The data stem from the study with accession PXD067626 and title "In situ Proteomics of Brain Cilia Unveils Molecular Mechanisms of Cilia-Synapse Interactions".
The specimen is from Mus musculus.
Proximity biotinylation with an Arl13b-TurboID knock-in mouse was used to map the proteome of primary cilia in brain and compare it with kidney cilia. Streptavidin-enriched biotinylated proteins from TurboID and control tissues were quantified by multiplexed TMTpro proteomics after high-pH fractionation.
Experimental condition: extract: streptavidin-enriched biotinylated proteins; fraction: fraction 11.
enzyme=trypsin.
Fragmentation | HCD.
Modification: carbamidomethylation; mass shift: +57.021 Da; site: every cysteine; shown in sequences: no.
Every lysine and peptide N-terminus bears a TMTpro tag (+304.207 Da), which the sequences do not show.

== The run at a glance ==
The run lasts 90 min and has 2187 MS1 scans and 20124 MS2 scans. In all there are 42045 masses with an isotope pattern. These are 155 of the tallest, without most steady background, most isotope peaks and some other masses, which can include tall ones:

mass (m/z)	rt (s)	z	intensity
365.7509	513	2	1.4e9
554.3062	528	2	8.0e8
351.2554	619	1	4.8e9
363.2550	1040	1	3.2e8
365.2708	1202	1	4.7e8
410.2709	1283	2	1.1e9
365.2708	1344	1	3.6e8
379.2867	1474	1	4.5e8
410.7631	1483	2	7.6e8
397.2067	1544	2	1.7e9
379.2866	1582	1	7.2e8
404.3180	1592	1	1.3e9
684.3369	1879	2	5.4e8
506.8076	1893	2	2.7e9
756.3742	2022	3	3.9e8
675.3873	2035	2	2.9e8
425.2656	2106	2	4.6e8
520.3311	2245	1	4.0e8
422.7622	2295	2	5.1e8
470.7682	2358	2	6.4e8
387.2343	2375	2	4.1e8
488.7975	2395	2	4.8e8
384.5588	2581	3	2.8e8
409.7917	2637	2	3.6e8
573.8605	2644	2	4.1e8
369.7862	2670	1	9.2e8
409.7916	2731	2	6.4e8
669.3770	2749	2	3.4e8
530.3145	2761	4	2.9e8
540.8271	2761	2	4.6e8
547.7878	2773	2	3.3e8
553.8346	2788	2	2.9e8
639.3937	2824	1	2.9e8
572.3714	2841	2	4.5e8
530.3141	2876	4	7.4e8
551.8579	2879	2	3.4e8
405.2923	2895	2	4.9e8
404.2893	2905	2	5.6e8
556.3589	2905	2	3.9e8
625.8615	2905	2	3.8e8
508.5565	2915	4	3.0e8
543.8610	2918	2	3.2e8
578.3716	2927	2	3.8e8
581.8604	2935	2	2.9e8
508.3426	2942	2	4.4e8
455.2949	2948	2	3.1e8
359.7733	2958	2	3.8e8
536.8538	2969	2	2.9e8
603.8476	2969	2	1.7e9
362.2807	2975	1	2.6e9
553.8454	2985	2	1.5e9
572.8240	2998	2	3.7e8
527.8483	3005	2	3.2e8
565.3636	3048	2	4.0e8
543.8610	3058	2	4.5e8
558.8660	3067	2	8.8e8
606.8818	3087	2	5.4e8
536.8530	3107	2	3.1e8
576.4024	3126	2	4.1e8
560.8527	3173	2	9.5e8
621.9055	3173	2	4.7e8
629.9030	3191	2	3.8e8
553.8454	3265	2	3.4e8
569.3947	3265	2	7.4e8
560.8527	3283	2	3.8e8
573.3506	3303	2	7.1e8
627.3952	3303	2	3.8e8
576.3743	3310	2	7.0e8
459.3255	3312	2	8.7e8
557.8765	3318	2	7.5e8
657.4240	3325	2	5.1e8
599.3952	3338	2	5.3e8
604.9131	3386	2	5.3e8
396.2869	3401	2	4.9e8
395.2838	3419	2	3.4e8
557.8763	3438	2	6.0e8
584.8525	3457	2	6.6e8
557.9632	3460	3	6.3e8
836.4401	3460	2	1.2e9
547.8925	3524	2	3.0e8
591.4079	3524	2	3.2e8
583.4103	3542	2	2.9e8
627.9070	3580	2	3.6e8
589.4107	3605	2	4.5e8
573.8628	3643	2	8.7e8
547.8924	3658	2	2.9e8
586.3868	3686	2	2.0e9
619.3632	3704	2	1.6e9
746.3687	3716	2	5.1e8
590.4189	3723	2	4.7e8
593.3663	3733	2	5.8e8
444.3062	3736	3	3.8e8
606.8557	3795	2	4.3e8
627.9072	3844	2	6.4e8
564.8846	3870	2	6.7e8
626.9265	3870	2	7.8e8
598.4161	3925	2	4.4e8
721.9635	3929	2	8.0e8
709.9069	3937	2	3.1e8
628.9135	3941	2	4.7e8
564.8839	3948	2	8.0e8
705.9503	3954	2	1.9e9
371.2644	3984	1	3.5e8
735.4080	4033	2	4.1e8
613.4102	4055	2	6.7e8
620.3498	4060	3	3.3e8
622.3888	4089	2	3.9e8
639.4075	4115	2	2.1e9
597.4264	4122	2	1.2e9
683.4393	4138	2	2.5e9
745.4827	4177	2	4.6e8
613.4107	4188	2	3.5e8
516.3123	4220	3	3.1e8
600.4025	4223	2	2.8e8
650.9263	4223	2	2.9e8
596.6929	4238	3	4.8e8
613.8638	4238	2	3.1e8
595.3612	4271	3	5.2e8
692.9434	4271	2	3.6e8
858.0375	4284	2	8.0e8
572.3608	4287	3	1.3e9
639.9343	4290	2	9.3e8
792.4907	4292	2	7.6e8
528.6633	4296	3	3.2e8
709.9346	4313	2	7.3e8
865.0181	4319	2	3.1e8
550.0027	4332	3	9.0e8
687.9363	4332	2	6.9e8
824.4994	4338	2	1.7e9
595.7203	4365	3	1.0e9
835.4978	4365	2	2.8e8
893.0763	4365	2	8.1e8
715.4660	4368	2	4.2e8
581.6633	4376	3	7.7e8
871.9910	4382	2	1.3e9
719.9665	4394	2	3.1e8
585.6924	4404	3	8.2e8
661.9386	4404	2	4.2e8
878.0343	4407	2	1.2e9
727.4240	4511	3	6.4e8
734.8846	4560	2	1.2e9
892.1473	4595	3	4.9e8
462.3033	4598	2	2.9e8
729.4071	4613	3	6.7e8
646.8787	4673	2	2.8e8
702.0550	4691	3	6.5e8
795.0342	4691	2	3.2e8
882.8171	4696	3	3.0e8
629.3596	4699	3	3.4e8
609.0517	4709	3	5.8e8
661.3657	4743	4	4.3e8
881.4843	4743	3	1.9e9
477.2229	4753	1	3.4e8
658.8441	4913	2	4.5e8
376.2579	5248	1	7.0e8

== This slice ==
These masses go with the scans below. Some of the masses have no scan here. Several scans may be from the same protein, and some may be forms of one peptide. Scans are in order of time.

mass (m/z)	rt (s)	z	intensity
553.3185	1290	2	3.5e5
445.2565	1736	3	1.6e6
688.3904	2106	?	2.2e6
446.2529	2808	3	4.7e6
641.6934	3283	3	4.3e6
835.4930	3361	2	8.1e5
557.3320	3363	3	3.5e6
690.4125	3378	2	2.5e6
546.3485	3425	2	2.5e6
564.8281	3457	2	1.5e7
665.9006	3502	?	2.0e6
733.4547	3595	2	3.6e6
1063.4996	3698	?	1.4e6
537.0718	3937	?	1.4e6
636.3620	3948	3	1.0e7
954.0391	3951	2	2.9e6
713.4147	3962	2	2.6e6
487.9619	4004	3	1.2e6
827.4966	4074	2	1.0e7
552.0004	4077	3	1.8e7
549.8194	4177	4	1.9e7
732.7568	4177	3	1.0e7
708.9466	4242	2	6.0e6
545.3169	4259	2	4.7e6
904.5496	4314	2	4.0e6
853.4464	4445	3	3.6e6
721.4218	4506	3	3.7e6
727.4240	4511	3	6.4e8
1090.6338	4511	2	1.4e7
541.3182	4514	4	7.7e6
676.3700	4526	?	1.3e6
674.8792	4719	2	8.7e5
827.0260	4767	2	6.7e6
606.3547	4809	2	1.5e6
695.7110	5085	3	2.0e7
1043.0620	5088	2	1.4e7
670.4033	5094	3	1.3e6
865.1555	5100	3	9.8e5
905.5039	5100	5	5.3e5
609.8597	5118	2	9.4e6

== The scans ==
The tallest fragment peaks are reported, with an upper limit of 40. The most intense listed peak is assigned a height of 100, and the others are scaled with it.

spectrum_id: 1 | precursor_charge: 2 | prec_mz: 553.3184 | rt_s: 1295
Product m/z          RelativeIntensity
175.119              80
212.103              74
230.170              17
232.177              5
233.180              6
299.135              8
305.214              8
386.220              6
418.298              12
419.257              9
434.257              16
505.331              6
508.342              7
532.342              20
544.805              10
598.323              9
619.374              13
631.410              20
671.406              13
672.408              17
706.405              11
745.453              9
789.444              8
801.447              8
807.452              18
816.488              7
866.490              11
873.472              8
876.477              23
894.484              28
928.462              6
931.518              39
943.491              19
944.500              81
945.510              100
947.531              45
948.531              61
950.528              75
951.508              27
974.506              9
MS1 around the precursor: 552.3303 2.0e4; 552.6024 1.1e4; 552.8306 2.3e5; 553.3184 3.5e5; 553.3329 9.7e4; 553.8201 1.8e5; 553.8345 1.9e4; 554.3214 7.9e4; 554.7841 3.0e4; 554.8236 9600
Sequence: NLVNADR
Conf.: secure
Source protein: cAMP and cAMP-inhibited cGMP 3',5'-cyclic phosphodiesterase 10A (Pde10a, Q8CA95)
Ions assigned: y1 = 175.119; b6 = 931.518; b3 = 631.410; b2 = 532.342; precursor-NH3^2 = 544.805; b1 = 419.257; b4 = 745.453; whole tag = 305.214; b5 = 816.488

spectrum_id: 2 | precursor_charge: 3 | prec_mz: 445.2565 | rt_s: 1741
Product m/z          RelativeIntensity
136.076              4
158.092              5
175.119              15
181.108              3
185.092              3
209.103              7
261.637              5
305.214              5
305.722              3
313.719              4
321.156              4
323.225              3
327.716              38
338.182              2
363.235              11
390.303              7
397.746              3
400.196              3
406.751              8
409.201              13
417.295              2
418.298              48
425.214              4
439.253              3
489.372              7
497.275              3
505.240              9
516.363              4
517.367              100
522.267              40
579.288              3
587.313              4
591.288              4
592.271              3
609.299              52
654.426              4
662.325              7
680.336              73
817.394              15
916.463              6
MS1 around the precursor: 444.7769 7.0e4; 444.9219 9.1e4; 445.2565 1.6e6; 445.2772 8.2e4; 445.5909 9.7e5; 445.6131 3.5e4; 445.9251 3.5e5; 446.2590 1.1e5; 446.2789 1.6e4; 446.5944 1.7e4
Sequence: LVHASPSYR
Conf.: secure
Source protein: HECT-type E3 ubiquitin transferase (Herc1, E9PZP8)
Ions assigned: b2 = 517.367; y6 = 680.336; y5 = 609.299; b1 = 418.298; y4 = 522.267; b3^2 = 327.716; y1 = 175.119; y7 = 817.394; y7^2 = 409.201; b4^2 = 363.235; y4-NH3 = 505.240; b5^2 = 406.751; y6-H2O = 662.325; a1 = 390.303; internal-HA = 209.103; a2 = 489.372; y8 = 916.463; whole tag = 305.214; y1-NH3 = 158.092; y4^2 = 261.637; y3 = 425.214; Y immonium = 136.076; y2-NH3 = 321.156; y5-H2O = 591.288; b3 = 654.426; internal-HA-CO = 181.108; internal-SP = 185.092; y5-NH3 = 592.271; y7-H2O^2 = 400.196; precursor-H2O^3 = 439.253; b5-H2O^2 = 397.746; y2 = 338.182

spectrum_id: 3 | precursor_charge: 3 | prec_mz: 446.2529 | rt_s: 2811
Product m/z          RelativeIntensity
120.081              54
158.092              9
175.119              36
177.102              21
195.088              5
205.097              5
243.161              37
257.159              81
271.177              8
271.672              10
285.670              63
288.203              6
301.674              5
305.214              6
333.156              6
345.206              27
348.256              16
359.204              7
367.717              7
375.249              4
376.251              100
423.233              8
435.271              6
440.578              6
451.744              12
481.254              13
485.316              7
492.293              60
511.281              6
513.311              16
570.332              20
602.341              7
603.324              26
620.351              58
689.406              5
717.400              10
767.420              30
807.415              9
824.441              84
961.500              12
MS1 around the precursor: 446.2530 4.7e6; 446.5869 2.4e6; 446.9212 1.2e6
Sequence: AHGFQGFLR
Conf.: secure
Source protein: Spectrin beta chain (Sptbn2, Q68FG2)
Ions assigned: b1 = 376.251; y7 = 824.441; b2^2 = 257.159; b3^2 = 285.670; y4 = 492.293; y5 = 620.351; F immonium = 120.081; y1 = 175.119; y6 = 767.420; y5-NH3 = 603.324; internal-GF-CO = 177.102; b3 = 570.332; b2 = 513.311; a1 = 348.256; y8^2 = 481.254; b6^2 = 451.744; y8 = 961.500; b4 = 717.400; y7-NH3 = 807.415; y1-NH3 = 158.092; y2-NH3 = 271.177; b5^2 = 423.233; a2 = 485.316; b4^2 = 359.204; whole tag = 305.214; y2 = 288.203; internal-GFQ = 333.156; precursor-NH3^3 = 440.578; y3 = 435.271; internal-HG = 195.088; internal-GF = 205.097; a4 = 689.406

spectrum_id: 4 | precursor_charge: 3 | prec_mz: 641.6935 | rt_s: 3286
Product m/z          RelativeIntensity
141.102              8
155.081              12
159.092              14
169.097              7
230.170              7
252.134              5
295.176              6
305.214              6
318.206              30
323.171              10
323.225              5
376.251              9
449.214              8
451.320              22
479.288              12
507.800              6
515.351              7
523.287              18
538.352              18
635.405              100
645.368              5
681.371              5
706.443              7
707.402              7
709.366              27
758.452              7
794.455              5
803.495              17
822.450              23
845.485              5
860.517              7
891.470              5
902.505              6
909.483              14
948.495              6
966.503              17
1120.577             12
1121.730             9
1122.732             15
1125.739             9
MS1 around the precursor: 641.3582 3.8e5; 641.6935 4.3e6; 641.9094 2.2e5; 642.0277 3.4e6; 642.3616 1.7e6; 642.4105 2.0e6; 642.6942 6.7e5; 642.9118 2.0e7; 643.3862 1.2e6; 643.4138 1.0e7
Sequence: AM(ox)WISGPGPAPSK
Conf.: secure
Source protein: cAMP and cAMP-inhibited cGMP 3',5'-cyclic phosphodiesterase 10A (Pde10a, Q8CA95)
Ions assigned: y3 = 635.405; y3^2 = 318.206; b3 = 709.366; b4 = 822.450; y1 = 451.320; y2 = 538.352; b2 = 523.287; y5 = 803.495; b6 = 966.503; b5 = 909.483; W immonium = 159.092; y7^2 = 479.288; b8 = 1120.577; internal-GP = 155.081; internal-PGPA = 323.171; b1 = 376.251; internal-PA-CO = 141.102; internal-PA = 169.097; y4 = 706.443; y6 = 860.517; b4-CH4SO = 758.452; y8^2 = 507.800; b6-CH4SO = 902.505; whole tag = 305.214; b6-H2O = 948.495; b3-CH4SO = 645.368; a3 = 681.371; a4 = 794.455; internal-PGP = 252.134; b5-H2O = 891.470; b5-CH4SO = 845.485

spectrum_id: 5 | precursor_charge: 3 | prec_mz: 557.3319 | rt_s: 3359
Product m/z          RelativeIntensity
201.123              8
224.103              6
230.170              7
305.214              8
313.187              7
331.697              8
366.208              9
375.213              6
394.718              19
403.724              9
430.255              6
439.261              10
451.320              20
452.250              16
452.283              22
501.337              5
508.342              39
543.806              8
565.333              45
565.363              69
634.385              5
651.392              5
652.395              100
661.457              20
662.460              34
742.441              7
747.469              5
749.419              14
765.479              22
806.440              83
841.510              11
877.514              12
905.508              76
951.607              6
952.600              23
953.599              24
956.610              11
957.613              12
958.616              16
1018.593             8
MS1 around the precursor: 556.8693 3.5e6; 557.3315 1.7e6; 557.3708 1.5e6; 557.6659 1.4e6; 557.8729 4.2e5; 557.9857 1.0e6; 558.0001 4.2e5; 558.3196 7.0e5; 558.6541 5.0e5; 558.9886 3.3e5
Sequence: M(ox)LPSGVLSGGK
Conf.: secure
Source protein: Protein phosphatase 3 catalytic subunit alpha (Ppp3ca, P63328)
Ions assigned: y4 = 652.395; b5 = 806.440; b6 = 905.508; y3 = 565.363; b2 = 565.333; y2 = 508.342; y7-H2O^2 = 452.283; y5 = 765.479; y1 = 451.320; b1 = 452.250; b4 = 749.419; a6 = 877.514; b6-CH4SO = 841.510; internal-LS = 201.123; b7 = 1018.593; whole tag = 305.214; b5-CH4SO = 742.441; b2-CH4SO = 501.337; a3 = 634.385; y5-H2O = 747.469

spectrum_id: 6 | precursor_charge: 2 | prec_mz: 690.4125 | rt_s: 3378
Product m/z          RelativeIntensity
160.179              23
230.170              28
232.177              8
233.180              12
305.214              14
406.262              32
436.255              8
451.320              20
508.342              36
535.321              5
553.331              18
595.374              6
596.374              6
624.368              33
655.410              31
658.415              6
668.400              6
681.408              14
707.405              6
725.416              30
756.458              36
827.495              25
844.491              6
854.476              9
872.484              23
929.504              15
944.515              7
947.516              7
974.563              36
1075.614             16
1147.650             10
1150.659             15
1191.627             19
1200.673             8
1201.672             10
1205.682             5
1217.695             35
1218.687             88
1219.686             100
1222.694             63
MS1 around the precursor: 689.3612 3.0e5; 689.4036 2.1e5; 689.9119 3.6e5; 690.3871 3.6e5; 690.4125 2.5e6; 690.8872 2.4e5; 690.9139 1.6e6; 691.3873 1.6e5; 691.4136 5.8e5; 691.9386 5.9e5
Sequence: TFATFGK
Conf.: secure
Source protein: Protocadherin-19 (Pcdh19, Q80TF3)
Ions assigned: y2 = 508.342; y6 = 974.563; y4 = 756.458; b3 = 624.368; b1 = 406.262; y3 = 655.410; b4 = 725.416; y5 = 827.495; b5 = 872.484; y1 = 451.320; b2 = 553.331; b6 = 929.504; precursor-H2O^2 = 681.408; whole tag = 305.214; b5-H2O = 854.476; b4-H2O = 707.405; a3 = 596.374; a5 = 844.491; b2-H2O = 535.321

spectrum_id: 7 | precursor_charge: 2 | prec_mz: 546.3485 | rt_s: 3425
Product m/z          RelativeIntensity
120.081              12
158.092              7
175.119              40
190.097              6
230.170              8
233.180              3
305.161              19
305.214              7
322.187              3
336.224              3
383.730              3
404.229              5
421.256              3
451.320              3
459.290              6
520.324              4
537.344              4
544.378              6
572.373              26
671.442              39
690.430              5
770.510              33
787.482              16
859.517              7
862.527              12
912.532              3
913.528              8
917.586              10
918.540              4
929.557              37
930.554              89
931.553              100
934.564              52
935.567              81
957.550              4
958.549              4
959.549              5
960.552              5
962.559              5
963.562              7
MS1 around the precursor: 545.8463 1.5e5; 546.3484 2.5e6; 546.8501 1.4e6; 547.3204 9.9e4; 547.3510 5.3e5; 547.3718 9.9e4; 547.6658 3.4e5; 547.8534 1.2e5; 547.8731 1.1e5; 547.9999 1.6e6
Sequence: PGIVVFR
Conf.: secure
Source protein: Diacylglycerol lipase-alpha (Dagla, Q6WQJ1)
Ions assigned: y1 = 175.119; b4 = 671.442; b5 = 770.510; b3 = 572.373; y2-NH3 = 305.161; F immonium = 120.081; b6 = 917.586; whole tag = 305.214; y1-NH3 = 158.092; b2 = 459.290; a3 = 544.378; y3-NH3 = 404.229; y6 = 690.430; y4 = 520.324; precursor-H2O^2 = 537.344; y3 = 421.256; y2 = 322.187

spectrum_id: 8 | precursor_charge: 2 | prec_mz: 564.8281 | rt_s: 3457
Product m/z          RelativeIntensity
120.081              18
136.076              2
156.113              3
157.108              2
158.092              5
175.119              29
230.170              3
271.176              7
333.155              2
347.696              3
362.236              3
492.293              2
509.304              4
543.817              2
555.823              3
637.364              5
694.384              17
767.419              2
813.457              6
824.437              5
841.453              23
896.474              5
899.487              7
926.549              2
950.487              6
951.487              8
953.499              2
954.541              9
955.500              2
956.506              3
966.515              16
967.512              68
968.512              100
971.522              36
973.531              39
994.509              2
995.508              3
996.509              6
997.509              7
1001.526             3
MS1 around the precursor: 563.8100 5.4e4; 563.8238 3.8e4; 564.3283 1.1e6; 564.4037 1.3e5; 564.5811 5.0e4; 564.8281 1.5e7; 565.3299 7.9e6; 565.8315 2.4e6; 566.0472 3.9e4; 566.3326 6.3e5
Compared with scan 3, this peptide measures about 208.10 Da lighter. Shared peaks include scan 3's y1, y4 and y6. Moved by the same mass: scan 3's b3 to 362.236 (b1 here), b4 to 509.304 (b2 here).
Sequence: GFQGFLR
Conf.: secure
Source protein: Spectrin beta chain (Sptbn2, Q68FG2)
Ions assigned: y1 = 175.119; b5 = 841.453; F immonium = 120.081; b4 = 694.384; b6 = 954.541; y2-NH3 = 271.176; a5 = 813.457; b3 = 637.364; y1-NH3 = 158.092; b2 = 509.304; precursor-H2O^2 = 555.823; b1 = 362.236; y6 = 767.419; y4 = 492.293; internal-FQG = 333.155; y1-H2O = 157.108

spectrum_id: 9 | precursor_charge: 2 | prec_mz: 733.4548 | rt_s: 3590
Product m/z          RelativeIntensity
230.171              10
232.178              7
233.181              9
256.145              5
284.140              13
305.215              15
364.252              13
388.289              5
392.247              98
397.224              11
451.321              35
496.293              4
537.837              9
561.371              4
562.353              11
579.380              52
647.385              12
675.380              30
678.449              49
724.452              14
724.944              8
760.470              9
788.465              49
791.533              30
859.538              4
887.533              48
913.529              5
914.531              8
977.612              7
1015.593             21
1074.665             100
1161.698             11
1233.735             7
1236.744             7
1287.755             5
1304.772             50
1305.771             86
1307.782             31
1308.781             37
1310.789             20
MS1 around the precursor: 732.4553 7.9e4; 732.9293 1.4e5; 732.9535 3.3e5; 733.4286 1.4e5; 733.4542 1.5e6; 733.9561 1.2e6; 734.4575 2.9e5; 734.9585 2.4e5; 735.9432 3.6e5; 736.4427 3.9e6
Sequence: SPWLVQK
Conf.: secure
Source protein: Constitutive coactivator of peroxisome proliferator-activated receptor gamma (Fam120b, Q6RI63)
Ions assigned: y6 = 1074.665; b1 = 392.247; y2 = 579.380; y3 = 678.449; b4 = 788.465; b5 = 887.533; y1 = 451.321; y4 = 791.533; b3 = 675.380; b6 = 1015.593; whole tag = 305.215; precursor-H2O^2 = 724.452; a1 = 364.252; internal-PW = 284.140; a3 = 647.385; internal-PWL = 397.224; y2-NH3 = 562.353; y6^2 = 537.837; a4 = 760.470; precursor-NH3^2 = 724.944; y5 = 977.612; internal-PW-CO = 256.145; y2-H2O = 561.371; a5 = 859.538; internal-PWLV = 496.293

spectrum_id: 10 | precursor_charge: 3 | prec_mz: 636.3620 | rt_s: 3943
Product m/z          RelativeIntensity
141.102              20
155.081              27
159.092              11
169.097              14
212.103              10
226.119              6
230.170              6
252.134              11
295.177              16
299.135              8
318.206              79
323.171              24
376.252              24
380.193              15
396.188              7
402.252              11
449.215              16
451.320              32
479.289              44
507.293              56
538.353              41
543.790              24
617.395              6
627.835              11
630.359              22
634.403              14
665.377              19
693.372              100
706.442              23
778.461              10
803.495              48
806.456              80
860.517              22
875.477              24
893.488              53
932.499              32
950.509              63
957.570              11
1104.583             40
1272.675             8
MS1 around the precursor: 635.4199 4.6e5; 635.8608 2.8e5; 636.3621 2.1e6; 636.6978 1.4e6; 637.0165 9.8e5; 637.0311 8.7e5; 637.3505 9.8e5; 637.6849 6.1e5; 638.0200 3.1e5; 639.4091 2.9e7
Relative to scan 4, this peptide measures about 15.99 Da lighter. The peaks in common include that scan's b1, y1, y2, y3^2, y4, y5, y6 and y7^2. Moved by the same mass: scan 4's b2 to 507.293, b3 to 693.372, b4 to 806.456, b5 to 893.488, b6 to 950.509.
Sequence: AMWISGPGPAPSK
Conf.: secure
Source protein: cAMP and cAMP-inhibited cGMP 3',5'-cyclic phosphodiesterase 10A (Pde10a, Q8CA95)
Ions assigned: b3 = 693.372; b4 = 806.456; y3^2 = 318.206; b6 = 950.509; b2 = 507.293; b5 = 893.488; y5 = 803.495; y7^2 = 479.289; y2 = 538.353; b8 = 1104.583; y1 = 451.320; b6-H2O = 932.499; internal-GP = 155.081; internal-PGPA = 323.171; b5-H2O = 875.477; b1 = 376.252; y4 = 706.442; precursor-H2O^3 = 630.359; y6 = 860.517; internal-PA-CO = 141.102; a3 = 665.377; internal-PA = 169.097; W immonium = 159.092; y7 = 957.570; y5^2 = 402.252; internal-PGP = 252.134; internal-GPG = 212.103; a4 = 778.461; internal-SGPG = 299.135; b10 = 1272.675; internal-GPA = 226.119; y3-H2O = 617.395

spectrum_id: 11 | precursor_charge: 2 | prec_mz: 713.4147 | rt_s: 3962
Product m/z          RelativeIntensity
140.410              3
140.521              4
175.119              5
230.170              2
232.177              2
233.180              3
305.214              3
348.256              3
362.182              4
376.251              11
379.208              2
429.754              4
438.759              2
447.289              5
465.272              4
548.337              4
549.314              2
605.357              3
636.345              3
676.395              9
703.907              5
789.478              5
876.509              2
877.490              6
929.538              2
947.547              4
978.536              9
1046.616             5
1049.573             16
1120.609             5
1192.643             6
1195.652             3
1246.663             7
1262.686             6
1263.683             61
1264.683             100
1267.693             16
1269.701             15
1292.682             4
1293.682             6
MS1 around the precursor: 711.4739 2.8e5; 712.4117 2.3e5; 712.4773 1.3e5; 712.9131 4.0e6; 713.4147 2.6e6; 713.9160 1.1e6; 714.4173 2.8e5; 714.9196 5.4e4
Sequence: AATGAISAVFGR via the M+1 peak
Conf.: secure
Source protein: Transformation/transcription domain-associated protein (Trrap, A0A1D5RLL4)
Ions assigned: y11 = 1049.573; b1 = 376.251; b5 = 676.395; y10 = 978.536; y9 = 877.490; b2 = 447.289; y1 = 175.119; b6 = 789.478; precursor-H2O^2 = 703.907; b9 = 1046.616; b3 = 548.337; b8 = 947.547; y3-NH3 = 362.182; y6 = 636.345; a1 = 348.256; whole tag = 305.214; b4 = 605.357; b8-H2O = 929.538; b7 = 876.509; y3 = 379.208; y5 = 549.314

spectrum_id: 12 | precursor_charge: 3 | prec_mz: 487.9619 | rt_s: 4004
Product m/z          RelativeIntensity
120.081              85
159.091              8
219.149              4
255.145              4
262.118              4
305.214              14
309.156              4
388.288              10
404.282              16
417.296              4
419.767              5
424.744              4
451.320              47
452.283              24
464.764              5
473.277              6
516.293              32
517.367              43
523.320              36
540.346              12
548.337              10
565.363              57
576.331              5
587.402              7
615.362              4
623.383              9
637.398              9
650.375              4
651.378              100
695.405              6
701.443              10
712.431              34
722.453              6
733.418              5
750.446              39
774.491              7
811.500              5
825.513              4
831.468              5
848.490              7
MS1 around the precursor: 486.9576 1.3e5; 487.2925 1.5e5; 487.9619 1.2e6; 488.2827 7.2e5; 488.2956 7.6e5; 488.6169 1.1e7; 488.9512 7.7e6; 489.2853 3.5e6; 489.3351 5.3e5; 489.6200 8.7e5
Sequence: FAQVFNK
Conf.: secure
Source protein: eIF5-mimic protein 2 (Bzw1, Q9CQC6)
Ions assigned: b3 = 651.378; F immonium = 120.081; y2 = 565.363; y1 = 451.320; b4 = 750.446; b2 = 523.320; y3 = 712.431; b1 = 452.283; whole tag = 305.214; y2-NH3 = 548.337; a3 = 623.383; a4 = 722.453; y3-NH3 = 695.405; b4-NH3 = 733.418; y4 = 811.500; internal-FN = 262.118

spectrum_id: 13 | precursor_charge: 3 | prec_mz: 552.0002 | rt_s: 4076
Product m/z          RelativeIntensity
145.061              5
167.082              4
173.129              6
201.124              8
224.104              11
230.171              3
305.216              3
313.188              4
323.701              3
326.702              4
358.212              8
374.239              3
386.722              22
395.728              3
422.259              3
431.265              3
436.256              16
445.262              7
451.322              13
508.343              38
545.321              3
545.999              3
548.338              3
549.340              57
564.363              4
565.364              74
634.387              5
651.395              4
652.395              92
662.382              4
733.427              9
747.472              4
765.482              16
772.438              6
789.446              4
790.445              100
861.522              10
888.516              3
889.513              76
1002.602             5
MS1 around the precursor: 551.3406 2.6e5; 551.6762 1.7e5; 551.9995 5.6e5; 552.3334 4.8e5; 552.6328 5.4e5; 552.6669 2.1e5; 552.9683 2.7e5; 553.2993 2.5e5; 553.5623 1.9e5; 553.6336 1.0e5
Compared with scan 5, the neutral mass is about 16.00 Da lighter. The peaks in common include that scan's y1, y2, y3, y4 and y5. Moved by the same mass: that scan's b1 to 436.256, b2 to 549.340, b4 to 733.427, b5 to 790.445, b6 to 889.513.
Sequence: MLPSGVLSGGK
Conf.: secure
Source protein: Protein phosphatase 3 catalytic subunit alpha (Ppp3ca, P63328)
Ions assigned: b5 = 790.445; y4 = 652.395; b6 = 889.513; y3 = 565.364; b2 = 549.340; y2 = 508.343; b1 = 436.256; y5 = 765.482; y1 = 451.322; a6 = 861.522; b4 = 733.427; internal-LS = 201.124; b5-H2O = 772.438; internal-LS-CO = 173.129; y4-H2O = 634.387; b7 = 1002.602; internal-SG = 145.061; y5-H2O = 747.472; y4^2 = 326.702; precursor-H2O^3 = 545.999; y5-H2O^2 = 374.239; whole tag = 305.216; y3-NH3 = 548.338

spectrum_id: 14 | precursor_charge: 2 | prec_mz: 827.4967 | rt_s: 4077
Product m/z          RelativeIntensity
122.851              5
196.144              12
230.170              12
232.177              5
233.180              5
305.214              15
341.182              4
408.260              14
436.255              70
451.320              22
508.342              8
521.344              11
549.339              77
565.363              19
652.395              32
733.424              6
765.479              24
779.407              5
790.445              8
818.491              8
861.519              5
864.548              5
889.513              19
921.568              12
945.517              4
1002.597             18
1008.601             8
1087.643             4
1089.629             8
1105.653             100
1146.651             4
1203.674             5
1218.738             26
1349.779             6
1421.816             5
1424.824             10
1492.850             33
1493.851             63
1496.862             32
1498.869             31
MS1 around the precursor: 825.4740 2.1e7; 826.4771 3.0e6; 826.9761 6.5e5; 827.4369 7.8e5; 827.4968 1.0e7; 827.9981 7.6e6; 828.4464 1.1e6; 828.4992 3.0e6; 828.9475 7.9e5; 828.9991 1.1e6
The same neutral mass as scan 13, in a different charge state and at about the same time. The peaks in common include that scan's b5, b6, b7, y1, y2, y3, y4 and y5.
Sequence: MLPSGVLSGGK
Conf.: secure
Source protein: Protein phosphatase 3 catalytic subunit alpha (Ppp3ca, P63328)
Ions assigned: y9 = 1105.653; b2 = 549.339; b1 = 436.255; y4 = 652.395; y10 = 1218.738; y5 = 765.479; y1 = 451.320; b6 = 889.513; y3 = 565.363; b7 = 1002.597; whole tag = 305.214; a1 = 408.260; y7 = 921.568; a2 = 521.344; b5 = 790.445; precursor-H2O^2 = 818.491; b8 = 1089.629; y2 = 508.342; y8 = 1008.601; b4 = 733.424; a6 = 861.519; y6 = 864.548; b10 = 1203.674; y9-H2O = 1087.643; b9 = 1146.651; internal-PSGV = 341.182

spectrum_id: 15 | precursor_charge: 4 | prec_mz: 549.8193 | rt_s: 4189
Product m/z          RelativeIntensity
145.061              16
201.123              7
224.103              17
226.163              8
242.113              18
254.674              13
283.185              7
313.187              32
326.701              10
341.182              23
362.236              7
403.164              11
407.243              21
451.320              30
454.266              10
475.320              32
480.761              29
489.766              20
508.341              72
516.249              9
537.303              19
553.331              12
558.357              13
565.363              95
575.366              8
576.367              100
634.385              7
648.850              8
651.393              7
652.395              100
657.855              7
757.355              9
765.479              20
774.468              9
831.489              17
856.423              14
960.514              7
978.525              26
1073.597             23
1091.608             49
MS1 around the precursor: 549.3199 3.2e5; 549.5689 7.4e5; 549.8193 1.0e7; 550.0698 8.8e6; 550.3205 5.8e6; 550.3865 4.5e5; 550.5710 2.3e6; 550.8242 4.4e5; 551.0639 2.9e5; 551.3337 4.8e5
Against scan 5, the neutral mass is about 526.27 Da heavier. The peaks in common include that scan's y1, y2, y3, y4 and y5. Shifted by that mass: that scan's b1 to 978.525 (b7 here), b2 to 1091.608 (b8 here).
Sequence: GLTPTGM(ox)LPSGVLSGGK
Conf.: secure
Source protein: Protein phosphatase 3 catalytic subunit alpha (Ppp3ca, P63328)
Ions assigned: y4 = 652.395; b3 = 576.367; y3 = 565.363; y2 = 508.341; b8 = 1091.608; b2 = 475.320; y1 = 451.320; b7 = 978.525; internal-PSGV = 341.182; b8-H2O = 1073.597; y5 = 765.479; internal-PSG = 242.113; b6 = 831.489; internal-PSG-H2O = 224.103; internal-SG = 145.061; y2^2 = 254.674; b3-H2O = 558.357; y9^2 = 553.331; internal-PTGM(ox) = 403.164; y4^2 = 326.701; internal-PSGVL = 454.266; b5 = 774.468; internal-PTGM(ox)L = 516.249; y1^2 = 226.163; y3^2 = 283.185; internal-LS = 201.123; b1 = 362.236; y4-H2O = 634.385; b7-H2O = 960.514

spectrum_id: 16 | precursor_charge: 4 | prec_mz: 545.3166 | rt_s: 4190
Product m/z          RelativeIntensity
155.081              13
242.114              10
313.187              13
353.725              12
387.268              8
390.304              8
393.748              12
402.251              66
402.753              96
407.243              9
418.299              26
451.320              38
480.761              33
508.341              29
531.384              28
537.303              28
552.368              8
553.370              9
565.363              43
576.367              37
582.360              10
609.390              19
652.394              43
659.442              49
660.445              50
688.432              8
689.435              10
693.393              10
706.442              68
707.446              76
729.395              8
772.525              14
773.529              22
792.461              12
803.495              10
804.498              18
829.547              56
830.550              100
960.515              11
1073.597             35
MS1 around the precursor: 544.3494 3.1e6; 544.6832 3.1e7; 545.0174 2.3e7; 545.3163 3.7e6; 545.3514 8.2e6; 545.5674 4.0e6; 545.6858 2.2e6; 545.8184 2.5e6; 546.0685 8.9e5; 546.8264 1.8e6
Sequence: GLTPT(-h2o)GM(ox)LPSGVLSGGK
Conf.: outside chance
Source protein: Protein phosphatase 3 catalytic subunit alpha (Ppp3ca, P63328), if the peptide is right
Ions assigned: y3 = 565.363; y4 = 652.394; y1 = 451.320; b3 = 576.367; b8 = 1073.597; y2 = 508.341; b7 = 960.515; internal-PSG = 242.114

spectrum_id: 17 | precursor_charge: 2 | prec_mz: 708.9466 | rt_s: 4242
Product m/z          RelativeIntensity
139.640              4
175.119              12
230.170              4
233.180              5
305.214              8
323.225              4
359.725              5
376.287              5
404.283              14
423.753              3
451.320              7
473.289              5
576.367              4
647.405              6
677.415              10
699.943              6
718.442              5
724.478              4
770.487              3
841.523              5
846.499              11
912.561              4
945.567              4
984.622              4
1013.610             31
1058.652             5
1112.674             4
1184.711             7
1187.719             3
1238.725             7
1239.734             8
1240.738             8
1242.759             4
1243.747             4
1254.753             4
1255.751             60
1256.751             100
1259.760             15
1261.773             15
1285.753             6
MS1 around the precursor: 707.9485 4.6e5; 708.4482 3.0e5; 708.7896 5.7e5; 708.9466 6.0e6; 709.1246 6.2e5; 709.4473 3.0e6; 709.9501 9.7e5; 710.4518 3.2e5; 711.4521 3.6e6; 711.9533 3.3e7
Sequence: VTAAAQVLLAR
Conf.: secure
Source protein: HECT-type E3 ubiquitin transferase (Herc1, E9PZP8)
Ions assigned: y10 = 1013.610; b1 = 404.283; y1 = 175.119; b6 = 846.499; whole tag = 305.214; b4 = 647.405; precursor-H2O^2 = 699.943; y8 = 841.523; b5 = 718.442; a1 = 376.287; b8 = 1058.652; b3 = 576.367; y9 = 912.561; b7 = 945.567; y7 = 770.487

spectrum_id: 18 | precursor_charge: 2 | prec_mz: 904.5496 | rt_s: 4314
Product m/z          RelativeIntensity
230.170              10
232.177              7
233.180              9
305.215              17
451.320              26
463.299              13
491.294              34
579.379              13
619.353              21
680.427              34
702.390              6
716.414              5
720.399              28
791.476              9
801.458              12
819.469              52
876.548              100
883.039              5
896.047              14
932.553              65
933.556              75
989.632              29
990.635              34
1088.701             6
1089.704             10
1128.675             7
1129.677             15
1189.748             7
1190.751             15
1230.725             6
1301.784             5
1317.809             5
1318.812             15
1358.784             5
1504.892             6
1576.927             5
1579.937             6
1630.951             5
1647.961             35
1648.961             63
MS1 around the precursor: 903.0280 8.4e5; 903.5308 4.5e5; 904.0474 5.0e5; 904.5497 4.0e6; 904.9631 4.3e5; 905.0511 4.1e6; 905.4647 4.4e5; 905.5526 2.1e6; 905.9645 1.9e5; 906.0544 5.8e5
Sequence: WQTVLPVTQK
Conf.: secure
Source protein: Tetratricopeptide repeat protein 38 (Ttc38, A3KMP2)
Ions assigned: y5 = 876.548; b5 isotope = 933.556; b5 = 932.553; b4 = 819.469; y3 = 680.427; y6 isotope = 990.635; b1 = 491.294; y6 = 989.632; b3 = 720.399; y1 = 451.320; b2 = 619.353; whole tag = 305.215; y2 = 579.379; a1 = 463.299; b4-H2O = 801.458; a4 = 791.476; y8 = 1189.748; b7 = 1128.675; y7 = 1088.701; b3-H2O = 702.390; y9 = 1317.809

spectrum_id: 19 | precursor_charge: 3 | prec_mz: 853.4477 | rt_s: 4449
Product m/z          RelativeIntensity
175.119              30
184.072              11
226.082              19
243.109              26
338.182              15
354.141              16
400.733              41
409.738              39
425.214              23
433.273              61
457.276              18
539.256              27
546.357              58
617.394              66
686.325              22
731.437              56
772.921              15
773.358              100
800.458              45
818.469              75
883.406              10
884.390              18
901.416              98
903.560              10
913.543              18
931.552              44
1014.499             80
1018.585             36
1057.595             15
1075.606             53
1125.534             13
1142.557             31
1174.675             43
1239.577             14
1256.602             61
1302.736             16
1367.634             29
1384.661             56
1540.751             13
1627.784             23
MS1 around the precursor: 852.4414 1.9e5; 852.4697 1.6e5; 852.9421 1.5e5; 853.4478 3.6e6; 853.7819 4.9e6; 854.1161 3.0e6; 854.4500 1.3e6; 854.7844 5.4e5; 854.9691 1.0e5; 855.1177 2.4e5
Sequence: QLANSLSGVQNQLQSFNSYR
Conf.: secure
Source protein: Spectrin beta chain (Sptbn2, Q68FG2)
Ions assigned: y6 = 773.358; y7 = 901.416; y8 = 1014.499; b5 = 818.469; b3 = 617.394; b1 = 433.273; y10 = 1256.602; b2 = 546.357; b4 = 731.437; y11 = 1384.661; b8 = 1075.606; b5-H2O = 800.458; b6 = 931.552; b9 = 1174.675; b7 = 1018.585; y9 = 1142.557; y1 = 175.119; y11-NH3 = 1367.634; y4 = 539.256; internal-QN = 243.109; y3 = 425.214; y14 = 1627.784; y5 = 686.325; y7-NH3 = 884.390; b6-H2O = 913.543; b10 = 1302.736; y2 = 338.182; b8-H2O = 1057.595; y10-NH3 = 1239.577; y13 = 1540.751; y9-NH3 = 1125.534; a6 = 903.560; y7-H2O = 883.406

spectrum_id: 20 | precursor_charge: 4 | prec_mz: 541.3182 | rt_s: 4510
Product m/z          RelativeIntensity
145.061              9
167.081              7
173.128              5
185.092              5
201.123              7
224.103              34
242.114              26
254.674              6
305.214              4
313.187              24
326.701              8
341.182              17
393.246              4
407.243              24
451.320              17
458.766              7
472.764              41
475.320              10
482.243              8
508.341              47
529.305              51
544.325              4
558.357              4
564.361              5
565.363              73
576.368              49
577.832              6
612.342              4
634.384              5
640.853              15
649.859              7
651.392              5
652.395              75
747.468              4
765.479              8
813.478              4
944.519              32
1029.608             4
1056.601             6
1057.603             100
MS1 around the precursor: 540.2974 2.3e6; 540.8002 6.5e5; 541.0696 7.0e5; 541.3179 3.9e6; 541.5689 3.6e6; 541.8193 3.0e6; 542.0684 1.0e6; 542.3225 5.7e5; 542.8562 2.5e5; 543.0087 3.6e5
Compared with scan 15, this peptide measures about 34.00 Da lighter. Recurring here: scan 15's b3, y1, y2, y2^2, y3, y4, y4^2 and y5. Shifted by that mass: scan 15's b7 to 944.519, b8 to 1057.603.
Sequence: GLTPT(-h2o)GMLPSGVLSGGK
Conf.: probable
Source protein: Protein phosphatase 3 catalytic subunit alpha (Ppp3ca, P63328)
Ions assigned: b8 = 1057.603; y4 = 652.395; y3 = 565.363; b3 = 576.368; y2 = 508.341; internal-PSG-H2O = 224.103; b7 = 944.519; internal-PSG = 242.114; y1 = 451.320; internal-PSGV = 341.182; b2 = 475.320; internal-SG = 145.061; internal-PT(-h2o)GML = 482.243; y5 = 765.479; y4^2 = 326.701; internal-PS-H2O = 167.081; internal-LS = 201.123; y2^2 = 254.674; internal-PS = 185.092; internal-LS-CO = 173.128; y4-H2O = 634.384; b3-H2O = 558.357; a8 = 1029.608; y5-H2O = 747.468; y9-H2O^2 = 544.325; b6 = 813.478; whole tag = 305.214

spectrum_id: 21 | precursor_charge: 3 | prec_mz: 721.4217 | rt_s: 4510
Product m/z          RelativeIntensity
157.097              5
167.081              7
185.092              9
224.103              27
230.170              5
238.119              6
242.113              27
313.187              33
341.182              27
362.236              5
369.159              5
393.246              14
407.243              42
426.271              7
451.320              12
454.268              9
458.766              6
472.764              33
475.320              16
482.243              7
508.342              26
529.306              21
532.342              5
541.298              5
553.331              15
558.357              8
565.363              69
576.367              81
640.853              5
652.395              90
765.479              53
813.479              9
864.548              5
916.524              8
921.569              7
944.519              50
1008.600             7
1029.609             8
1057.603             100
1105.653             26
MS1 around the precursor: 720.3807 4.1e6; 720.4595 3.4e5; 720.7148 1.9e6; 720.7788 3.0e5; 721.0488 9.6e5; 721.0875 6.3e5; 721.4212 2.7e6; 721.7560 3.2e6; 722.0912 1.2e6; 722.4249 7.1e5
The same neutral mass as scan 20, in a different charge state and at about the same time. The peaks in common include scan 20's b6, b7, b8, y1, y2, y3, y4 and y5.
Sequence: GLTPT(-h2o)GMLPSGVLSGGK
Conf.: probable
Source protein: Protein phosphatase 3 catalytic subunit alpha (Ppp3ca, P63328)
Ions assigned: b8 = 1057.603; y4 = 652.395; b3 = 576.367; y3 = 565.363; y5 = 765.479; b7 = 944.519; internal-PSG-H2O = 224.103; internal-PSGV = 341.182; internal-PSG = 242.113; y9 = 1105.653; y2 = 508.342; b2 = 475.320; y9^2 = 553.331; y1 = 451.320; b6 = 813.479; internal-PSGVL = 454.268; internal-PS = 185.092; a8 = 1029.609; a7 = 916.524; b3-H2O = 558.357; y8 = 1008.600; y7 = 921.569; internal-PT(-h2o)GML = 482.243; internal-PS-H2O = 167.081; internal-PT(-h2o)G = 238.119; internal-PSGVLS = 541.298; internal-GV = 157.097; y6 = 864.548; b1 = 362.236; internal-PT(-h2o)GM = 369.159

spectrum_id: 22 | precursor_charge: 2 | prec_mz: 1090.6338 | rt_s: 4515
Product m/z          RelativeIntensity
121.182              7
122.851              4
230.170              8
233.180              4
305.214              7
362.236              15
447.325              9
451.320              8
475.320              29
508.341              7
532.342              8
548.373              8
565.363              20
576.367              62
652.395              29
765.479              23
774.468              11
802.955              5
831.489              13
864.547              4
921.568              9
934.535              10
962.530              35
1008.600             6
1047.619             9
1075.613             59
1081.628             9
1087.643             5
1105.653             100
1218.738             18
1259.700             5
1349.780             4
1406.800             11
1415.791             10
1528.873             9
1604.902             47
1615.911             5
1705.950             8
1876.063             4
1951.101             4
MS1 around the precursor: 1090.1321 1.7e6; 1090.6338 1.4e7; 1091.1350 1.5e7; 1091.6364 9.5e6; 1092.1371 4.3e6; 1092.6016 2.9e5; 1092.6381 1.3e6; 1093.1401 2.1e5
Against scan 15, this peptide measures about 16.00 Da lighter. The peaks in common include that scan's b3, b5, b6, y1, y2, y3, y4 and y5. Shifted by that mass: scan 15's b7 to 962.530, b8 to 1075.613.
Sequence: GLTPTGMLPSGVLSGGK
Conf.: secure
Source protein: Protein phosphatase 3 catalytic subunit alpha (Ppp3ca, P63328)
Ions assigned: y9 = 1105.653; b3 = 576.367; b8 = 1075.613; y14 = 1604.902; b7 = 962.530; y4 = 652.395; b2 = 475.320; y5 = 765.479; y3 = 565.363; y10 = 1218.738; b1 = 362.236; b6 = 831.489; y12 = 1406.800; b5 = 774.468; a7 = 934.535; b12 = 1415.791; precursor-H2O^2 = 1081.628; y7 = 921.568; a2 = 447.325; b13 = 1528.873; a8 = 1047.619; y15 = 1705.950; y1 = 451.320; a3 = 548.373; whole tag = 305.214; y2 = 508.341; y8 = 1008.600; y14^2 = 802.955; b14 = 1615.911; y9-H2O = 1087.643; b10 = 1259.700; y11 = 1349.780; y6 = 864.547

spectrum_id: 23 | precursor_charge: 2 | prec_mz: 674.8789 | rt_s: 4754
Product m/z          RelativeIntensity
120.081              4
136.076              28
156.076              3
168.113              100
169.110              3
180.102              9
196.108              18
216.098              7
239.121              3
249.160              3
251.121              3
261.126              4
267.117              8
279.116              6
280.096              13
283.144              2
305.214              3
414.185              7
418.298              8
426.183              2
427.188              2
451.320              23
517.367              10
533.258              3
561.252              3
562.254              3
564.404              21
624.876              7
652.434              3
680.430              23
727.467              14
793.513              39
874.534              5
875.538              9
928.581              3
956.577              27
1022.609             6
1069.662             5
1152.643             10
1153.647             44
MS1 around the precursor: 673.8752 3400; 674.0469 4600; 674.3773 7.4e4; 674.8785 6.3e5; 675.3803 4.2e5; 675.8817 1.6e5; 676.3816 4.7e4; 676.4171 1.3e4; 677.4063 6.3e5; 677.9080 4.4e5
Sequence: LVYLYLM(ox)N
Conf.: secure
Source protein: AP-2 complex subunit beta (Ap2b1, Q9DBG3) (or a close relative)
Ions assigned: b4 = 793.513; Y immonium = 136.076; b5 = 956.577; b3 = 680.430; y2 = 280.096; b2 = 517.367; b1 = 418.298; y2-CH4SO = 216.098; b6 = 1069.662; whole tag = 305.214; a3 = 652.434; a5 = 928.581

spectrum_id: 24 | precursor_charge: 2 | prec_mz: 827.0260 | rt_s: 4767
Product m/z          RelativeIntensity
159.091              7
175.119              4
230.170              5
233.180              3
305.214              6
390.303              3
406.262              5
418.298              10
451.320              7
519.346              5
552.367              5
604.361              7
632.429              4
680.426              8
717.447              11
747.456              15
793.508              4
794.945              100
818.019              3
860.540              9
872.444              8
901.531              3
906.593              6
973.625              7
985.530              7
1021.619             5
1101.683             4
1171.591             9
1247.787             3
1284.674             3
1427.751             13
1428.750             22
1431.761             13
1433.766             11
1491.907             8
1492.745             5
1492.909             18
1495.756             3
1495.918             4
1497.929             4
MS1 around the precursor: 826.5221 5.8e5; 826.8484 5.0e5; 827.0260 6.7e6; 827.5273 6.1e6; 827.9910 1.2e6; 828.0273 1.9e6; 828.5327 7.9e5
Sequence: TLLDLIQTK
Conf.: secure
Source protein: AP-2 complex subunit beta (Ap2b1, Q9DBG3) (or a close relative)
Ions assigned: b4 = 747.456; b5 = 860.540; y3 = 680.426; y1 = 451.320; b6 = 973.625; whole tag = 305.214; y5 = 906.593; y2 = 552.367; y6 = 1021.619; b1 = 406.262; b2 = 519.346; b7 = 1101.683; y4 = 793.508; b3 = 632.429; precursor-H2O^2 = 818.019; y8 = 1247.787

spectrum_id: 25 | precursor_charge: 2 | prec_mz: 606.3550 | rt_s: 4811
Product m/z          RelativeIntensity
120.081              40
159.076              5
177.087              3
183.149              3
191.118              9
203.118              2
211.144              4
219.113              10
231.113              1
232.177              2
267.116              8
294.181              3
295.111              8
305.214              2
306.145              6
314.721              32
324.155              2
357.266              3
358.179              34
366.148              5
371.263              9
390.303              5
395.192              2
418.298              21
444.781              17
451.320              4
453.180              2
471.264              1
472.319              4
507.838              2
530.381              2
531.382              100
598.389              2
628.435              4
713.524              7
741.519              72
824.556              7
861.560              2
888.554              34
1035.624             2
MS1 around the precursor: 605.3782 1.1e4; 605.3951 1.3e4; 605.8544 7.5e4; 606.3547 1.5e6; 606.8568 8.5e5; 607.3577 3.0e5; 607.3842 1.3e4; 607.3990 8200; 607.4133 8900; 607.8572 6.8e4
Sequence: ILPIM(ox)FAS
Conf.: secure
Source protein: Serine/threonine-protein phosphatase 2A 56 kDa regulatory subunit alpha isoform (Ppp2r5a, Q6PD03)
Ions assigned: b2 = 531.382; b4 = 741.519; F immonium = 120.081; internal-PIM(ox) = 358.179; b5 = 888.554; b1 = 418.298; internal-FA = 219.113; internal-FA-CO = 191.118; internal-M(ox)F = 295.111; internal-M(ox)F-CO = 267.116; a4 = 713.524; b5-CH4SO = 824.556; y3-H2O = 306.145; y2-H2O = 159.076; internal-M(ox)FA = 366.148; a1 = 390.303; b3 = 628.435; internal-LP = 211.144; internal-LP-CO = 183.149; y2 = 177.087; whole tag = 305.214; y3 = 324.155; b6 = 1035.624; y4-H2O = 453.180; internal-LPIM(ox) = 471.264

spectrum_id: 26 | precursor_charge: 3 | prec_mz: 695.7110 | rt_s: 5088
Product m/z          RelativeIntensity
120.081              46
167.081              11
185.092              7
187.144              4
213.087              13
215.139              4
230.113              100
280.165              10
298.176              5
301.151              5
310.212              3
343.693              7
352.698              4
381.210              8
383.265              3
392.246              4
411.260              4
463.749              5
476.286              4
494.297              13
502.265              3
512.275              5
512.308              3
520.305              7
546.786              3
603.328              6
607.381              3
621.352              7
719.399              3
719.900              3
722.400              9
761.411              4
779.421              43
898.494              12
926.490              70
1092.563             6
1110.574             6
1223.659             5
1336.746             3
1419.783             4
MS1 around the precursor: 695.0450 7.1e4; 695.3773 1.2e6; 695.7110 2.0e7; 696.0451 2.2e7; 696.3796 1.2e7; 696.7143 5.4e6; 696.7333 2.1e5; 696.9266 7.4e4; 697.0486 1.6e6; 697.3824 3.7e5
Sequence: SQTTGFPSLITIFSAPN
Conf.: secure
Source protein: Protein phosphatase 3 catalytic subunit alpha (Ppp3ca, P63328) (or a close relative)
Ions assigned: y2 = 230.113; b6 = 926.490; F immonium = 120.081; b5 = 779.421; y2-NH3 = 213.087; a6 = 898.494; internal-PS-H2O = 167.081; internal-PSL-H2O = 280.165; b4 = 722.400; b3 = 621.352; internal-PS = 185.092; b2 = 520.305; b8 = 1110.574; b8-H2O = 1092.563; b9 = 1223.659; internal-PSL = 298.176; y3 = 301.151; internal-IT = 215.139; internal-IT-CO = 187.144; internal-PSLI = 411.260; b5-H2O = 761.411; b11-H2O = 1419.783; b1 = 392.246; b10 = 1336.746; internal-PSLIT = 512.308

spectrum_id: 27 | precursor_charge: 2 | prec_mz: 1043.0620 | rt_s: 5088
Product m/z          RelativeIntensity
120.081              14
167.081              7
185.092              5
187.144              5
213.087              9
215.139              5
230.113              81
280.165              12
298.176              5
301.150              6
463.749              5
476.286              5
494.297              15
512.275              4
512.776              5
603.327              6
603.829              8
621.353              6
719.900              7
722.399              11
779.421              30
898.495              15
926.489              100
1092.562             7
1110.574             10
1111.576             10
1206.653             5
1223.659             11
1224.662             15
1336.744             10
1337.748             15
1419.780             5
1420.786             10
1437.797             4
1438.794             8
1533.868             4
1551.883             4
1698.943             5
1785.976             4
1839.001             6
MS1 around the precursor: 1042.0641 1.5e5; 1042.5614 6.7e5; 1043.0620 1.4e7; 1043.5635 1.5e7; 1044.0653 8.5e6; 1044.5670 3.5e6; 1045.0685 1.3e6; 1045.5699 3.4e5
The same neutral mass as scan 26, at another charge and at about the same time. Recurring here: scan 26's b4, b5, b6, b8, b9, b10, y2 and y3.
Sequence: SQTTGFPSLITIFSAPN
Conf.: secure
Source protein: Protein phosphatase 3 catalytic subunit alpha (Ppp3ca, P63328) (or a close relative)
Ions assigned: b6 = 926.489; y2 = 230.113; b5 = 779.421; a6 = 898.495; b10 isotope = 1337.748; b9 isotope = 1224.662; F immonium = 120.081; internal-PSL-H2O = 280.165; b4 = 722.399; b9 = 1223.659; b8 isotope = 1111.576; b8 = 1110.574; b10 = 1336.744; y2-NH3 = 213.087; b11 isotope = 1438.794; internal-PS-H2O = 167.081; b8-H2O = 1092.562; b3 = 621.353; y3 = 301.150; internal-IT-CO = 187.144; internal-PSL = 298.176; internal-PS = 185.092; b11-H2O = 1419.780; internal-IT = 215.139; b11 = 1437.797

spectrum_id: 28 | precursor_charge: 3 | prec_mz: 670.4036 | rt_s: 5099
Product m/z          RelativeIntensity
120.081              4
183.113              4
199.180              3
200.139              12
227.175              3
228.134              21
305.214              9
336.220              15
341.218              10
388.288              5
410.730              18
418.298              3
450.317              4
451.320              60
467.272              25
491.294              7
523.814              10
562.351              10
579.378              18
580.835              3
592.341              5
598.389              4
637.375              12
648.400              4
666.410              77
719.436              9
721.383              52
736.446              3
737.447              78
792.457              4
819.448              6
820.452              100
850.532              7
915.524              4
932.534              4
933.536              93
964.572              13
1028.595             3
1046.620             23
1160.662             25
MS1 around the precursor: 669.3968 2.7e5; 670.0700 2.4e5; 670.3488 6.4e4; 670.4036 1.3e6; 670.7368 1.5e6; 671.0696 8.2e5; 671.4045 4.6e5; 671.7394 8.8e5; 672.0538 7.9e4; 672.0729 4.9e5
Sequence: unknown

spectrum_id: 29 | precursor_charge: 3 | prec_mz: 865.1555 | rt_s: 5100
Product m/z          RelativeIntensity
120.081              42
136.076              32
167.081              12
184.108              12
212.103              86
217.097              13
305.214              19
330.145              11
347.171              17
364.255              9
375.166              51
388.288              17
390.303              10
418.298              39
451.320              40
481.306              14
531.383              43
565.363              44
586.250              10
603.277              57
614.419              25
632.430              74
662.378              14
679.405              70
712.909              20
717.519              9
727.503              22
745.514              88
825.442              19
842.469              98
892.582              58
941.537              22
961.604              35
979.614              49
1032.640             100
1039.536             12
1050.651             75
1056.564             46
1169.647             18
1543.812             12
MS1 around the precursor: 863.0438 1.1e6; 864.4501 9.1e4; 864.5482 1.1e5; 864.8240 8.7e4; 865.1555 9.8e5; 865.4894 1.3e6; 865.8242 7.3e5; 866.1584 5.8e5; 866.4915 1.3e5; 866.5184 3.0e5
Sequence: LITIFSAPNYLDVYNNK
Conf.: secure
Source protein: Protein phosphatase 3 catalytic subunit alpha (Ppp3ca, P63328) (or a close relative)
Ions assigned: b7-H2O = 1032.640; y4 = 842.469; b4 = 745.514; internal-PN = 212.103; b7 = 1050.651; b3 = 632.430; y3 = 679.405; b5 = 892.582; internal-PNYLD = 603.277; internal-PNY = 375.166; b6 = 979.614; y6 = 1056.564; y2 = 565.363; b2 = 531.383; F immonium = 120.081; y1 = 451.320; b1 = 418.298; b6-H2O = 961.604; Y immonium = 136.076; b3-H2O = 614.419; y5 = 941.537; b4-H2O = 727.503; y4-NH3 = 825.442; whole tag = 305.214; y7 = 1169.647; y3-NH3 = 662.378; y10 = 1543.812; y6-NH3 = 1039.536; internal-PN-CO = 184.108; a1 = 390.303; a4 = 717.519

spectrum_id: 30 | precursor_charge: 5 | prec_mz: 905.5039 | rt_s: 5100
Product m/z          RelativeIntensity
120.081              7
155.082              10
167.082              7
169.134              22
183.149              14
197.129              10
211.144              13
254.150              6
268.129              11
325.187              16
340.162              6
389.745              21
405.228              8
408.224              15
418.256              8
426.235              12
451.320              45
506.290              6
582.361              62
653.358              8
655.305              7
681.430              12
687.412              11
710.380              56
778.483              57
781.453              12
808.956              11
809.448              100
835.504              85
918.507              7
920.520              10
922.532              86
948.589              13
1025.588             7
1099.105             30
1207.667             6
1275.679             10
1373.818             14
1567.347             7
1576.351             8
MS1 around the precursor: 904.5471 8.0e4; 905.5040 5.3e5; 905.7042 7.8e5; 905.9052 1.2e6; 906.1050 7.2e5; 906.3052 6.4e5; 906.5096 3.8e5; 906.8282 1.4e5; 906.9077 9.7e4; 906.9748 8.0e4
Sequence: NSFGVIPSTPLAIHTPLM(ox)PNQSIDVSLPLNTLGPVMK
Conf.: probable
Source protein: AP-2 complex subunit beta (Ap2b1, Q9DBG3)
Ions assigned: b5 = 809.448; b6 = 922.532; y5 = 835.504; y2 = 582.361; y4 = 778.483; b4 = 710.380; y1 = 451.320; b18^2 = 1099.105; internal-PV-CO = 169.134; y4^2 = 389.745; internal-PLN = 325.187; y10 = 1373.818; internal-IP-CO = 183.149; y6 = 948.589; internal-IP = 211.144; internal-PLNT = 426.235; y3 = 681.430; a5 = 781.453; y10^2 = 687.412; internal-PV = 197.129; b15^2 = 920.520; internal-GP = 155.082; y5^2 = 418.256; b3 = 653.358; b27-NH3^2 = 1567.347; F immonium = 120.081; internal-PNQSID = 655.305; b17^2 = 1025.588; b9 = 1207.667; internal-GPV = 254.150; internal-PNQ = 340.162; b2 = 506.290

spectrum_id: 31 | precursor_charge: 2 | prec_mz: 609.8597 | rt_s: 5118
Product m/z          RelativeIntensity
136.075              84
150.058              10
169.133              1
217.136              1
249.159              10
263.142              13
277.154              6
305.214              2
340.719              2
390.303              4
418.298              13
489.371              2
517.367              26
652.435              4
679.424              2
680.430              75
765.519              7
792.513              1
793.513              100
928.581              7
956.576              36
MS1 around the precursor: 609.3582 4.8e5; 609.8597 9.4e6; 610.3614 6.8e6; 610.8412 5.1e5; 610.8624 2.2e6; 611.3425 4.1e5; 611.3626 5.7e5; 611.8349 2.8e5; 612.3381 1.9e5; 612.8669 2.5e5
Against scan 23, this peptide measures about 130.04 Da lighter. Recurring here: that scan's b1, b2, b3, b4 and b5. Moved by the same mass: that scan's y2 to 150.058 (y1 here).
Sequence: LVYLYLM
Conf.: secure
Source protein: AP-2 complex subunit beta (Ap2b1, Q9DBG3) (or a close relative)
Ions assigned: b4 = 793.513; Y immonium = 136.075; b3 = 680.430; b5 = 956.576; b2 = 517.367; b1 = 418.298; y2 = 263.142; y1 = 150.058; internal-YL-CO = 249.159; a4 = 765.519; a5 = 928.581; internal-YL = 277.154; a3 = 652.435; a1 = 390.303; whole tag = 305.214; a2 = 489.371

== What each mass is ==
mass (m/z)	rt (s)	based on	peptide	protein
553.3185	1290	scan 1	NLVNADR	Pde10a
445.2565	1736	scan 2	LVHASPSYR	Herc1
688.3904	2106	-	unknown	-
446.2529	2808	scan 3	AHGFQGFLR	Sptbn2
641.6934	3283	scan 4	AM(ox)WISGPGPAPSK	Pde10a
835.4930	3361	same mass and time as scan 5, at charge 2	M(ox)LPSGVLSGGK	Ppp3ca
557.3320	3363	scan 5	M(ox)LPSGVLSGGK	Ppp3ca
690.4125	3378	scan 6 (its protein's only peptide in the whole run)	TFATFGK	Pcdh19 (rests on one peptide)
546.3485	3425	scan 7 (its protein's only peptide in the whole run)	PGIVVFR	Dagla (rests on one peptide)
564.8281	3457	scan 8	GFQGFLR	Sptbn2
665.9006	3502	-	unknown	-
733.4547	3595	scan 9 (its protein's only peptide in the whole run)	SPWLVQK	Fam120b (rests on one peptide)
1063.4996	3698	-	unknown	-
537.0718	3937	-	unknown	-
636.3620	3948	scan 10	AMWISGPGPAPSK	Pde10a
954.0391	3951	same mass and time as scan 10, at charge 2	AMWISGPGPAPSK	Pde10a
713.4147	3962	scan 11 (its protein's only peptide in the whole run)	AATGAISAVFGR via the M+1 peak	Trrap (rests on one peptide)
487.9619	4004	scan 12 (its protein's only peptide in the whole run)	FAQVFNK	Bzw1 (rests on one peptide)
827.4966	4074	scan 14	MLPSGVLSGGK	Ppp3ca
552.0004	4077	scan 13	MLPSGVLSGGK	Ppp3ca
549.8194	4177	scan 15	GLTPTGM(ox)LPSGVLSGGK	Ppp3ca
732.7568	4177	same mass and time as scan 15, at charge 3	GLTPTGM(ox)LPSGVLSGGK	Ppp3ca
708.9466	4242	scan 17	VTAAAQVLLAR	Herc1
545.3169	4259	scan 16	GLTPT(-h2o)GM(ox)LPSGVLSGGK (only a guess)	Ppp3ca, if the peptide is right
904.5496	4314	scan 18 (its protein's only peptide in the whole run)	WQTVLPVTQK	Ttc38 (rests on one peptide)
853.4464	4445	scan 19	QLANSLSGVQNQLQSFNSYR	Sptbn2
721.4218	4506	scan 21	GLTPT(-h2o)GMLPSGVLSGGK	Ppp3ca
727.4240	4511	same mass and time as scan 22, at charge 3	GLTPTGMLPSGVLSGGK	Ppp3ca
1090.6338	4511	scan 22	GLTPTGMLPSGVLSGGK	Ppp3ca
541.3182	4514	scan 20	GLTPT(-h2o)GMLPSGVLSGGK	Ppp3ca
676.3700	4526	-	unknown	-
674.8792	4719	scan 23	LVYLYLM(ox)N	Ap2b1 (or a close relative)
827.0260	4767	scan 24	TLLDLIQTK	Ap2b1 (or a close relative)
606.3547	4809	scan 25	ILPIM(ox)FAS	Ppp2r5a
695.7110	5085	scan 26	SQTTGFPSLITIFSAPN	Ppp3ca (or a close relative)
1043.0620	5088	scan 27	SQTTGFPSLITIFSAPN	Ppp3ca (or a close relative)
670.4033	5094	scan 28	unknown	-
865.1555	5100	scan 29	LITIFSAPNYLDVYNNK	Ppp3ca (or a close relative)
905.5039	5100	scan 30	NSFGVIPSTPLAIHTPLM(ox)PNQSIDVSLPLNTLGPVMK	Ap2b1
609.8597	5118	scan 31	LVYLYLM	Ap2b1 (or a close relative)

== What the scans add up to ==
- Scans 1, 4 and 10: 2 peptides of cAMP and cAMP-inhibited cGMP 3',5'-cyclic phosphodiesterase 10A (Pde10a, Q8CA95). These scans cover residues 284-290 and 766-778 of its 790 residues.
- Scans 2 and 17: 2 peptides of HECT-type E3 ubiquitin transferase (Herc1, E9PZP8). These scans cover residues 1498-1506 and 3175-3185 of its 4859 residues.
- Scans 3, 8 and 19: 3 peptides of Spectrin beta chain (Sptbn2, Q68FG2). These scans cover residues 332-351 and 1171-1179 of its 2388 residues.
- Scans 5, 13, 14, 15, 20, 21, 22, 26, 27 and 29: 4 peptides of Protein phosphatase 3 catalytic subunit alpha (Ppp3ca, P63328). These scans cover residues 294-318 and 425-441 of its 521 residues. 2 of the peptides could also come from a close relative. Scan 16 may belong here too.
- Scans 23, 24, 30 and 31: 4 peptides of AP-2 complex subunit beta (Ap2b1, Q9DBG3). These scans cover residues 68-75, 394-402 and 760-796 of its 937 residues. 3 of the peptides could also come from a close relative.